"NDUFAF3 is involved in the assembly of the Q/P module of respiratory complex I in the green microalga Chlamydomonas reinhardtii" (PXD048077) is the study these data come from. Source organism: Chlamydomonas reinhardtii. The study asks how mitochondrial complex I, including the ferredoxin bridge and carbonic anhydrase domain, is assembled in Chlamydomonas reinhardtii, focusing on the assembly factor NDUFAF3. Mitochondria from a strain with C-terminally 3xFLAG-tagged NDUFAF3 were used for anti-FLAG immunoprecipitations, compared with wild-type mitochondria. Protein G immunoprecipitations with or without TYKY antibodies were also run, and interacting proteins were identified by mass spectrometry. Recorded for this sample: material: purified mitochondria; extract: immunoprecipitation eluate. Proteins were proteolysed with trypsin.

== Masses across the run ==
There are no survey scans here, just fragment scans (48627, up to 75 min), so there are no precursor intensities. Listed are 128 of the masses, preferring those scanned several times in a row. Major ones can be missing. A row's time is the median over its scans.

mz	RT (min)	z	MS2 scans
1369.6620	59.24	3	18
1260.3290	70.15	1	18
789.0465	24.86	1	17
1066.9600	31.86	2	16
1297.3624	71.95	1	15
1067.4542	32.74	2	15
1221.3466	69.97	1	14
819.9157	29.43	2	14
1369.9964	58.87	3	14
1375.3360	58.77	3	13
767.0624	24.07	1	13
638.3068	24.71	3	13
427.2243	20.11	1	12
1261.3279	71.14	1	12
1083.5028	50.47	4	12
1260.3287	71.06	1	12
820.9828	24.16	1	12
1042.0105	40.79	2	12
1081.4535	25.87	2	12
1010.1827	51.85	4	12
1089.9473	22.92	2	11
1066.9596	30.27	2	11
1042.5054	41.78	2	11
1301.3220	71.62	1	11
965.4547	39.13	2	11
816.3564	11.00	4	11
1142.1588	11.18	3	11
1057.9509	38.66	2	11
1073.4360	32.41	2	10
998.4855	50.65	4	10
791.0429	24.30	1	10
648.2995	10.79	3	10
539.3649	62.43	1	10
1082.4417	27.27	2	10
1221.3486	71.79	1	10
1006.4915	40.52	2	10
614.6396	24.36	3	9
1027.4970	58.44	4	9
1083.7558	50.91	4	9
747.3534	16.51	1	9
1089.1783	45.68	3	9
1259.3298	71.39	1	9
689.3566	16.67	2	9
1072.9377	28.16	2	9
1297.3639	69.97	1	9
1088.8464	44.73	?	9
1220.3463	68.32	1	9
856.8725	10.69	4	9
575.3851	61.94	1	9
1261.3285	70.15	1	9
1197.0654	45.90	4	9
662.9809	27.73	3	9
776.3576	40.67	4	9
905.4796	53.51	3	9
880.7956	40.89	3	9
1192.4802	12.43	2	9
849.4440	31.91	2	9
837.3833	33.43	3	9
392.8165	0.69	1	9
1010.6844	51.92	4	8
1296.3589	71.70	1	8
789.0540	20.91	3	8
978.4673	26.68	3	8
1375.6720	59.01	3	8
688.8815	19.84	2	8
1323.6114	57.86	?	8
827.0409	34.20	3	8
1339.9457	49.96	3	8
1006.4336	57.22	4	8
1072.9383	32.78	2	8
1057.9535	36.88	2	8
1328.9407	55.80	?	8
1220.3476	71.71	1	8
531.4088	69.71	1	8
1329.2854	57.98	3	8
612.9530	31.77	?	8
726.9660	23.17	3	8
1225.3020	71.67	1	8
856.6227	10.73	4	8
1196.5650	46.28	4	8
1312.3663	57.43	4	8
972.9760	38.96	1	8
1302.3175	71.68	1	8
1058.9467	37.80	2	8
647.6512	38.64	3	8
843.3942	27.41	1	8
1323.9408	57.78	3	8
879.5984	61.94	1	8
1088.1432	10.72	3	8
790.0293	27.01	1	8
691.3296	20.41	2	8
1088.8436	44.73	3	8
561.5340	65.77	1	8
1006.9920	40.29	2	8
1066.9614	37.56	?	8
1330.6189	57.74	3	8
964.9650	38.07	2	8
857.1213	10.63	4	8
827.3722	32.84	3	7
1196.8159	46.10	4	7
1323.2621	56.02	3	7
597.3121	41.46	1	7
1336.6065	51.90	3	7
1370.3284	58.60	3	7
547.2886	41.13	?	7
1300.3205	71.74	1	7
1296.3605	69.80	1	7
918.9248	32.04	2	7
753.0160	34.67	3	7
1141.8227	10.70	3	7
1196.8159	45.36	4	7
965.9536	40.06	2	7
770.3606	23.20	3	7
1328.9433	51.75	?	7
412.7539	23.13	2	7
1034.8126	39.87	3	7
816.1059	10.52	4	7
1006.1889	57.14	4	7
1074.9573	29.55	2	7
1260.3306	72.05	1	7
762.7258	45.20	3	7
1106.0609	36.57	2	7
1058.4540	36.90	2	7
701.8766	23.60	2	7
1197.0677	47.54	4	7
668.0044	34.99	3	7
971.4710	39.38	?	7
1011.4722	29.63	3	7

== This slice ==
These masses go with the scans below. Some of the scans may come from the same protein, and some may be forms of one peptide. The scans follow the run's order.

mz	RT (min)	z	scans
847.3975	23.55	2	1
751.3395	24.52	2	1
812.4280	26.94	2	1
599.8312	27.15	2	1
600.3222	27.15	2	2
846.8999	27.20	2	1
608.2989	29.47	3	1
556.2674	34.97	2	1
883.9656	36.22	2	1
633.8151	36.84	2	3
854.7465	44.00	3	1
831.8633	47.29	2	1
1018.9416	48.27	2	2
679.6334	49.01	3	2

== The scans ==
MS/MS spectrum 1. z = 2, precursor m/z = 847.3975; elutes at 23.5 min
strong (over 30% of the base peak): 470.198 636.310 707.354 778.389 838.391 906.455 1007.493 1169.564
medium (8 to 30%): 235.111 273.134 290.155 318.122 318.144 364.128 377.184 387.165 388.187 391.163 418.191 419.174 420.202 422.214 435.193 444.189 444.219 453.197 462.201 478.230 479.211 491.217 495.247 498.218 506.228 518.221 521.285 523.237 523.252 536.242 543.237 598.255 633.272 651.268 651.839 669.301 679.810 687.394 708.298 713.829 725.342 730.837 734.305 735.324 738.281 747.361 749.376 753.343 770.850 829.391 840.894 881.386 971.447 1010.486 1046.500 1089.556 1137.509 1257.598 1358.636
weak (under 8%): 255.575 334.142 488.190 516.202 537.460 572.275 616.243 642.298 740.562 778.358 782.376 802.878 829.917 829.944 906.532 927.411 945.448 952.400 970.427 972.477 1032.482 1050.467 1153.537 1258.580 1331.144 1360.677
Putative peptide: AYTTSYTQAALSTC(cam)R 99%
Source protein: Acyl-coenzyme A oxidase (CHLRE_05g232002v5, A0A2K3DRX6)
Annotation: [(235.111, "b2"), (318.122, "y2-NH3"), (318.144, "b3-H2O"), (418.191, "y3-H2O"), (419.174, "y3-NH3"), (453.197, "internal YTTS"), (462.201, "internal LSTC(cam)"), (495.247, "y9-H2O²⁺"), (506.228, "b5-H2O"), (523.237, "y4"), (636.310, "y5"), (669.301, "b6-H2O"), (679.810, "y12²⁺"), (707.354, "y6"), (778.389, "y7"), (802.878, "y14-H2O²⁺"), (838.391, "precursor-H2O²⁺"), (906.455, "y8"), (970.427, "b9-NH3"), (1007.493, "y9"), (1153.537, "b11-H2O"), (1257.598, "y11"), (1258.580, "b12"), (1358.636, "y12")]

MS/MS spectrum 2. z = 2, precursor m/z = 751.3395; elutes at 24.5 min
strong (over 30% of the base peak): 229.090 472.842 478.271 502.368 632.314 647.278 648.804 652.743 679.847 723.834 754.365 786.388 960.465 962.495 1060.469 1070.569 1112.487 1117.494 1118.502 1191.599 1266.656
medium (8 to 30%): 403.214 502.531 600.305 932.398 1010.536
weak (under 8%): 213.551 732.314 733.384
Putative peptide: GGGGGVGGAGDLEDMPR 90%
Source protein: Mitochondrial complex I intermediate-associated CIA30 protein (NUOAF1, A8IA65)
Annotation: [(229.090, "b4"), (403.214, "y3"), (647.278, "y5"), (932.398, "y8"), (1060.469, "y10"), (1117.494, "y11"), (1118.502, "y11+i")]

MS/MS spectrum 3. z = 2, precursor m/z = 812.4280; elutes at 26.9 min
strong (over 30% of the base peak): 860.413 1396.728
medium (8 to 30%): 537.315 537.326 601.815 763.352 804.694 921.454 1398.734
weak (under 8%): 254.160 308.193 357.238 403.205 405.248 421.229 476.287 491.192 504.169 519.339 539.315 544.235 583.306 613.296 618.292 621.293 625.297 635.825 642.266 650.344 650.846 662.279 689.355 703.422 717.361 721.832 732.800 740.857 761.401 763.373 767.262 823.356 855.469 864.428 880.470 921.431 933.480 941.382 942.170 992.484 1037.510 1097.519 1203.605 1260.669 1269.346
Putative peptide: VQPPPIAGPDDPRPPA 90%
Source protein: Mitochondrial complex I intermediate-associated CIA30 protein (NUOAF1, A8IA65)
Annotation: [(476.287, "internal PPPIA"), (537.315, "y5"), (601.815, "y12²⁺"), (650.344, "y13²⁺"), (650.846, "y13²⁺+i"), (703.422, "b7"), (864.428, "y8"), (921.431, "y9"), (992.484, "y10"), (1396.728, "y14")]

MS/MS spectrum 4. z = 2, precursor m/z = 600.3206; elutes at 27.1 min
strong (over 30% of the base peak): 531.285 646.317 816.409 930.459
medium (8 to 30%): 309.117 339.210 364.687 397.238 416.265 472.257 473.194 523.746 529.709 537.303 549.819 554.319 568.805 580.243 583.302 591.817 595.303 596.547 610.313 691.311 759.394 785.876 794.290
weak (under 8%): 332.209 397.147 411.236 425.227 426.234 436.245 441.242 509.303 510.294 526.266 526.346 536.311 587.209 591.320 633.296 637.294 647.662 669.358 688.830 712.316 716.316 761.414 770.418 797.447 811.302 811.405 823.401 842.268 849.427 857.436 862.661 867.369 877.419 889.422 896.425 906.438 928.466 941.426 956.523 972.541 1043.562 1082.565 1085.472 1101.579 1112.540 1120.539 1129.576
Putative peptide: VGLNGIDN(deam)GAIR 98%
Source protein: Acyl-coenzyme A oxidase (CHLRE_05g232002v5, A0A2K3DRX6)
Annotation: [(416.265, "y4"), (441.242, "b5"), (531.285, "y5"), (536.311, "b6-H2O"), (537.303, "b6-NH3"), (554.319, "b6"), (591.320, "precursor-H2O²⁺"), (591.817, "precursor-NH3²⁺"), (646.317, "y6"), (669.358, "b7"), (759.394, "y7"), (816.409, "y8"), (823.401, "b9-H2O"), (930.459, "y9"), (1043.562, "y10"), (1082.565, "y11-H2O")]

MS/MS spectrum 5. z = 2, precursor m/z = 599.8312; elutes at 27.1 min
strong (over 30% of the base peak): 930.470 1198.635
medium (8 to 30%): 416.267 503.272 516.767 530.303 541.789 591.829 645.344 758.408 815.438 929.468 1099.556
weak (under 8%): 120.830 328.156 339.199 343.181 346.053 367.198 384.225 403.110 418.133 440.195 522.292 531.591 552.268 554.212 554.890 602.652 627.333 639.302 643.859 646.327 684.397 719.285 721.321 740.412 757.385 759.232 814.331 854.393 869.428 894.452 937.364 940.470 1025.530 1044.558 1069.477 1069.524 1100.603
Compared with scan 4, the neutral mass is about 0.98 Da lighter. The peaks in common include that scan's y4. Moved by the same mass: scan 4's y5 to 530.303, y6 to 645.344, y7 to 758.408, y8 to 815.438, y9 to 929.468.
Putative peptide: VGLNGIDNGAIR 99%
Source protein: Acyl-coenzyme A oxidase (CHLRE_05g232002v5, A0A2K3DRX6)
Annotation: [(367.198, "b4-NH3"), (384.225, "b4"), (416.267, "y4"), (530.303, "y5"), (541.789, "y11-NH3²⁺"), (627.333, "y6-H2O"), (645.344, "y6"), (740.412, "y7-H2O"), (758.408, "y7"), (815.438, "y8"), (929.468, "y9"), (1025.530, "y10-NH3")]

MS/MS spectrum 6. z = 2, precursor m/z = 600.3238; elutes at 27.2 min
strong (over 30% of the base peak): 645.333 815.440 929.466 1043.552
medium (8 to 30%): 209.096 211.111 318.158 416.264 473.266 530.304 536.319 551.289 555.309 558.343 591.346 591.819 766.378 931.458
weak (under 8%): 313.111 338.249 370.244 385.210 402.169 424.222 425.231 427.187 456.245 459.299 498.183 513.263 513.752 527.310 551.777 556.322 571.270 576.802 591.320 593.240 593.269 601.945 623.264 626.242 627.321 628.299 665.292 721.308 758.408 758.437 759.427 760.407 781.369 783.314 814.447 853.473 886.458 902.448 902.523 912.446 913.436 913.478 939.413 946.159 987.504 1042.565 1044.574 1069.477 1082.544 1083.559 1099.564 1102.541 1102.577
Compared with scan 5, the neutral mass is about 0.99 Da heavier. The peaks in common include that scan's y4, y5, y6 and y8. Shifted by that mass: scan 5's b4 to 385.210.
Putative peptide: VGLN(deam)GIDNGAIR 98%
Source protein: Acyl-coenzyme A oxidase (CHLRE_05g232002v5, A0A2K3DRX6)
Annotation: [(385.210, "b4"), (416.264, "y4"), (424.222, "b5-H2O"), (530.304, "y5"), (591.320, "precursor-H2O²⁺"), (627.321, "y6-H2O"), (645.333, "y6"), (766.378, "b8-H2O"), (815.440, "y8"), (912.446, "b10"), (913.436, "y9-NH3"), (1043.552, "y10")]

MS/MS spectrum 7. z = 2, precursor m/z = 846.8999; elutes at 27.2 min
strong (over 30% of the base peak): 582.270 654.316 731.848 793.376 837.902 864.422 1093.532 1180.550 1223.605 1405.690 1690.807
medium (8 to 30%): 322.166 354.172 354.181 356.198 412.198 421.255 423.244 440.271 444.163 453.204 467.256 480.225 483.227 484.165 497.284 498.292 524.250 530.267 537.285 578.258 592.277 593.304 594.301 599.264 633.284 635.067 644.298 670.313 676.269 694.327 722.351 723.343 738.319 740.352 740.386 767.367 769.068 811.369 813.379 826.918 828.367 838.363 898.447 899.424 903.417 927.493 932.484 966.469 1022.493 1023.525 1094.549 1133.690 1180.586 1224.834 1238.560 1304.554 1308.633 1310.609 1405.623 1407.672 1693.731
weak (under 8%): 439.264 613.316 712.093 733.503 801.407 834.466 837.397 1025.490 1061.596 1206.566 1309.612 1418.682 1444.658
Putative peptide: SAAGPAGSAGTAAEGVFDR as its M+1 isotope 99%
Source protein: SAM-dependent MTase RsmB/NOP-type domain-containing protein (CHLRE_10g433650v5, A0A2K3DA13)
Annotation: [(582.270, "y12-NH3²⁺"), (593.304, "y5"), (670.313, "b9"), (694.327, "y15-H2O²⁺"), (722.351, "y6"), (723.343, "y16-NH3²⁺"), (731.848, "y16²⁺"), (767.367, "y17²⁺"), (793.376, "y7"), (837.397, "precursor-H2O²⁺"), (837.902, "precursor-NH3²⁺"), (864.422, "y8"), (899.424, "b12"), (1022.493, "y10"), (1093.532, "y11"), (1180.550, "y12"), (1308.633, "y14"), (1405.690, "y15"), (1444.658, "y16-H2O")]

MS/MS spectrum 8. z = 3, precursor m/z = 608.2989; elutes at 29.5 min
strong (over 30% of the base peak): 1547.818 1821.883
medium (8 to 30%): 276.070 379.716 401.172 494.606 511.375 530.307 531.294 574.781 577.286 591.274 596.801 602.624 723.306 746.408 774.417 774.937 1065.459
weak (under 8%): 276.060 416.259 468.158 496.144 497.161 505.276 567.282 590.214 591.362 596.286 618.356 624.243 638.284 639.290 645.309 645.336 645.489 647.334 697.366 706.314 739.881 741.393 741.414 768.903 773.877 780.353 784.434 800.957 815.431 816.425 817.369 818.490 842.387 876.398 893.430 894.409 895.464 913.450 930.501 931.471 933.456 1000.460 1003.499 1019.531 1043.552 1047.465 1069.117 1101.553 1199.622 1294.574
Against scan 6, the neutral mass is about 623.24 Da heavier. Shared peaks include scan 6's y4, y5, y6, y8 and y10.
Putative peptide: DC(cam)GYKVGLN(deam)GIDNGAIR 90%
Source protein: Acyl-coenzyme A oxidase (CHLRE_05g232002v5, A0A2K3DRX6)
Annotation: [(276.060, "b2"), (379.716, "y7²⁺"), (416.259, "y4"), (496.144, "b4"), (530.307, "y5"), (602.624, "precursor-NH3³⁺"), (624.243, "b5"), (638.284, "b12-H2O²⁺"), (645.336, "y6"), (723.306, "b6"), (741.393, "y7-NH3"), (774.417, "y15²⁺"), (815.431, "y8"), (876.398, "b8-NH3"), (893.430, "b8"), (913.450, "y9-NH3"), (1043.552, "y10"), (1047.465, "b10-H2O"), (1065.459, "b10"), (1199.622, "y12"), (1547.818, "y15")]

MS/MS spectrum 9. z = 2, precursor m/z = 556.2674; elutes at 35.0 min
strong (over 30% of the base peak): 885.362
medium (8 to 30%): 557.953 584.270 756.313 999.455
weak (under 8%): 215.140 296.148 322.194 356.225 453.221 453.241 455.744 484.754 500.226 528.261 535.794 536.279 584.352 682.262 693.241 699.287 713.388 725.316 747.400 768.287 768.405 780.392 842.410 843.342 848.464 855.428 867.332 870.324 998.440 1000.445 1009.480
Putative peptide: LIEGDMMFR 99%
Source protein: Acyl-coenzyme A oxidase (CHLRE_05g232002v5, A0A2K3DRX6)
Annotation: [(356.225, "b3"), (453.221, "y3"), (528.261, "b5"), (584.270, "y4"), (682.262, "y5-NH3"), (699.287, "y5"), (756.313, "y6"), (867.332, "y7-H2O"), (885.362, "y7"), (998.440, "y8")]

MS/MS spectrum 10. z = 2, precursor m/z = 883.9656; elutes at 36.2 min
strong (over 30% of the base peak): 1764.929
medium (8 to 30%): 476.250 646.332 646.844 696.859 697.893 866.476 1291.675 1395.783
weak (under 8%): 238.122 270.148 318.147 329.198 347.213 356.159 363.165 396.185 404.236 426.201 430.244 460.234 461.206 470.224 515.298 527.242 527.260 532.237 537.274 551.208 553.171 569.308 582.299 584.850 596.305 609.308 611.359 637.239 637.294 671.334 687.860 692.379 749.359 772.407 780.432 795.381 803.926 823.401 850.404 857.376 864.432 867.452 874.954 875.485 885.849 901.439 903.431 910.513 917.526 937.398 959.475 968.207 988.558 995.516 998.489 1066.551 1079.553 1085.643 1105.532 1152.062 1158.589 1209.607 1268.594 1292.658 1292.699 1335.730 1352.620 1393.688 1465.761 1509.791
Putative peptide: GFGLTPAGAEPSAPPLER 90%
Source protein: SAM-dependent MTase RsmB/NOP-type domain-containing protein (CHLRE_10g433650v5, A0A2K3DA13)
Annotation: [(426.201, "internal PAGAE"), (476.250, "b5"), (611.359, "y5"), (646.332, "y13²⁺"), (687.860, "y14-H2O²⁺"), (696.859, "y14²⁺"), (772.407, "b9"), (866.476, "y8"), (874.954, "precursor-H2O²⁺"), (901.439, "b10"), (995.516, "y9"), (998.489, "b11"), (1066.551, "y10"), (1291.675, "y13")]

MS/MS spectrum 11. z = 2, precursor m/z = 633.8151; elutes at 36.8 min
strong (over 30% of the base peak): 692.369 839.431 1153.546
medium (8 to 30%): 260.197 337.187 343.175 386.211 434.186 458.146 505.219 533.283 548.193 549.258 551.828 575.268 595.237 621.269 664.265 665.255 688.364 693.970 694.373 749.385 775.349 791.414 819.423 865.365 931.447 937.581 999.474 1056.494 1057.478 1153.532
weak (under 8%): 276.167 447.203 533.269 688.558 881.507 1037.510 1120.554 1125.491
Putative peptide: LPGC(cam)FAMTELK 98%
Source protein: Acyl-coenzyme A oxidase (CHLRE_05g232002v5, A0A2K3DRX6)
Annotation: [(260.197, "y2"), (575.268, "b5"), (664.265, "internal PGC(cam)FAM"), (692.369, "y6"), (839.431, "y7"), (999.474, "y8"), (1056.494, "y9"), (1153.532, "y10")]

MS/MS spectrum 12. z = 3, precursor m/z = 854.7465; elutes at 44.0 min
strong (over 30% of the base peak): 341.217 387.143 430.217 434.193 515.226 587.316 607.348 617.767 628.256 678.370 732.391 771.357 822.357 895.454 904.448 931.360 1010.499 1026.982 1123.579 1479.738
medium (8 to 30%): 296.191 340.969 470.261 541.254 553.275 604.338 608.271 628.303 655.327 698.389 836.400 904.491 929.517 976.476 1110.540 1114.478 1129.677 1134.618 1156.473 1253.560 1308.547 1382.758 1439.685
Putative peptide: QQFGPPDC(cam)PEVAIIDYQSTQLR 90%
Source protein: Acyl-coenzyme A oxidase (CHLRE_05g232002v5, A0A2K3DRX6)
Annotation: [(553.275, "y9-H2O²⁺"), (587.316, "y5-NH3"), (604.338, "y5"), (655.327, "b6"), (732.391, "y6"), (895.454, "y7"), (1010.499, "y8"), (1123.579, "y9"), (1156.473, "b10"), (1308.547, "b12-H2O"), (1439.685, "b13")]

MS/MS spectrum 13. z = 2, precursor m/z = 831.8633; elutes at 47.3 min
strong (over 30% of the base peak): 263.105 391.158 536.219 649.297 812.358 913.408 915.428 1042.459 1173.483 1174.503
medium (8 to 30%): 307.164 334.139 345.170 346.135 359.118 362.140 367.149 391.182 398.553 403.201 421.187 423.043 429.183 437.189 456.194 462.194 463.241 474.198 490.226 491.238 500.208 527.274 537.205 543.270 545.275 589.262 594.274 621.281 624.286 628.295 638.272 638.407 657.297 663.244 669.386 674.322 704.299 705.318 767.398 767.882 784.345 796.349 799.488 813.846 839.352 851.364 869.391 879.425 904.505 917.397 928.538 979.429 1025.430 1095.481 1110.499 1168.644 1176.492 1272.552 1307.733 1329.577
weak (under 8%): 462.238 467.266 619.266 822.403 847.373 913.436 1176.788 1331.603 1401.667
Putative peptide: FDAGVMETYLDDMR 99%
Source protein: Acyl-coenzyme A oxidase (CHLRE_05g232002v5, A0A2K3DRX6)
Annotation: [(263.105, "b2"), (334.139, "b3"), (362.140, "internal MET"), (391.158, "b4"), (421.187, "y3"), (462.238, "a5"), (490.226, "b5"), (536.219, "y4"), (621.281, "b6"), (649.297, "y5"), (812.358, "y6"), (851.364, "b8"), (913.408, "y7"), (1025.430, "y8-NH3"), (1042.459, "y8"), (1173.483, "y9"), (1272.552, "y10"), (1329.577, "y11")]

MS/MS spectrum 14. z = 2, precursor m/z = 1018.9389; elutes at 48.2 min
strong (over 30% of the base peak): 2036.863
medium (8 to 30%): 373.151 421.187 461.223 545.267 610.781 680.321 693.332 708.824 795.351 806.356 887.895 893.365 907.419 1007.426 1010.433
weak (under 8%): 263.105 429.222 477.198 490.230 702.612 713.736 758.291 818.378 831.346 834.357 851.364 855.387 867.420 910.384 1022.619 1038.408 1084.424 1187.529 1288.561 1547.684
Relative to scan 13, the neutral mass is about 374.15 Da heavier. The peaks in common include scan 13's b2, b5 and b8. Shifted by that mass: scan 13's y3 to 795.351 (y6 here), y4 to 910.384 (y7 here).
Putative peptide: FDAGVMETYLDDMRDMK 90%
Source protein: Acyl-coenzyme A oxidase (CHLRE_05g232002v5, A0A2K3DRX6)
Annotation: [(263.105, "b2"), (373.151, "b4-H2O"), (490.230, "b5"), (680.321, "y5"), (708.824, "y11²⁺"), (795.351, "y6"), (851.364, "b8"), (887.895, "y15²⁺"), (893.365, "y7-NH3"), (910.384, "y7"), (1010.433, "precursor-NH3²⁺"), (1547.684, "y12")]

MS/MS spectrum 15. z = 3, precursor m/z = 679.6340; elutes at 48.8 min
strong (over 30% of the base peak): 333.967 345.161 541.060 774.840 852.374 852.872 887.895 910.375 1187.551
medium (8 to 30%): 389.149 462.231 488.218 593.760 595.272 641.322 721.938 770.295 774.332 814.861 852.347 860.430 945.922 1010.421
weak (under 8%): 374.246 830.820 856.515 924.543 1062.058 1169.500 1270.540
Putative peptide: FDAGVMETYLDDMRDMK 90%
Source protein: Acyl-coenzyme A oxidase (CHLRE_05g232002v5, A0A2K3DRX6)
Annotation: [(593.760, "y9²⁺"), (774.332, "y12²⁺"), (774.840, "y12²⁺+i"), (814.861, "y13-H2O²⁺"), (852.374, "y14²⁺"), (887.895, "y15²⁺"), (910.375, "y7"), (1169.500, "y9-NH3"), (1270.540, "y10-NH3")]

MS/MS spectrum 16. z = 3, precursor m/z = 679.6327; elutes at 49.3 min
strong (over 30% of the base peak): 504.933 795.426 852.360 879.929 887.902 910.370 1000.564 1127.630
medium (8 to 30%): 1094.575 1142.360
The same precursor as scan 15. The peaks in common include that scan's y7, y14²⁺ and y15²⁺.
Putative peptide: FDAGVMETYLDDMRDMK 60%; none of these 40%
Source protein: Acyl-coenzyme A oxidase (CHLRE_05g232002v5, A0A2K3DRX6), if the peptide is right
Annotation: [(852.360, "y14²⁺"), (887.902, "y15²⁺"), (910.370, "y7")]

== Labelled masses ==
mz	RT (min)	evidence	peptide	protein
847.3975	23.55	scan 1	AYTTSYTQAALSTC(cam)R	Acyl-coenzyme A oxidase (A0A2K3DRX6)
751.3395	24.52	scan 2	GGGGGVGGAGDLEDMPR	NUOAF1
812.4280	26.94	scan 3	VQPPPIAGPDDPRPPA	NUOAF1
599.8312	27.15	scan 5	VGLNGIDNGAIR	Acyl-coenzyme A oxidase (A0A2K3DRX6)
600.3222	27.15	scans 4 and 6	VGLNGIDN(deam)GAIR	Acyl-coenzyme A oxidase (A0A2K3DRX6)
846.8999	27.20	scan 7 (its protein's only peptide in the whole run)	SAAGPAGSAGTAAEGVFDR as its M+1 isotope	SAM-dependent MTase RsmB/NOP-type domain-containing protein (A0A2K3DA13) (rests on one peptide)
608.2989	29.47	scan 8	DC(cam)GYKVGLN(deam)GIDNGAIR	Acyl-coenzyme A oxidase (A0A2K3DRX6)
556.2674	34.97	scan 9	LIEGDMMFR	Acyl-coenzyme A oxidase (A0A2K3DRX6)
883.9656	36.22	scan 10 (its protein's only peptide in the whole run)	GFGLTPAGAEPSAPPLER	SAM-dependent MTase RsmB/NOP-type domain-containing protein (A0A2K3DA13) (rests on one peptide)
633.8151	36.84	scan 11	LPGC(cam)FAMTELK	Acyl-coenzyme A oxidase (A0A2K3DRX6)
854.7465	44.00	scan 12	QQFGPPDC(cam)PEVAIIDYQSTQLR	Acyl-coenzyme A oxidase (A0A2K3DRX6)
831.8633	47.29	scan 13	FDAGVMETYLDDMR	Acyl-coenzyme A oxidase (A0A2K3DRX6)
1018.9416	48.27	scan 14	FDAGVMETYLDDMRDMK	Acyl-coenzyme A oxidase (A0A2K3DRX6)
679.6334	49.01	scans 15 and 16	FDAGVMETYLDDMRDMK	Acyl-coenzyme A oxidase (A0A2K3DRX6)

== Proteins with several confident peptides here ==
- Scans 1, 4, 5, 6, 8, 9, 11, 12, 13, 14 and 15: 8 peptides of Acyl-coenzyme A oxidase (CHLRE_05g232002v5, A0A2K3DRX6). These scans cover residues 32-48, 153-163, 271-287, 359-380, 426-440 and 613-621 of its 693 residues. Scan 16 may belong here too.
- Scans 2 and 3: 2 peptides of Mitochondrial complex I intermediate-associated CIA30 protein (NUOAF1, A8IA65). These scans cover residues 245-277 of its 277 residues.
- Scans 7 and 10: 2 peptides of SAM-dependent MTase RsmB/NOP-type domain-containing protein (CHLRE_10g433650v5, A0A2K3DA13). These scans cover residues 246-263 and 571-589 of its 826 residues.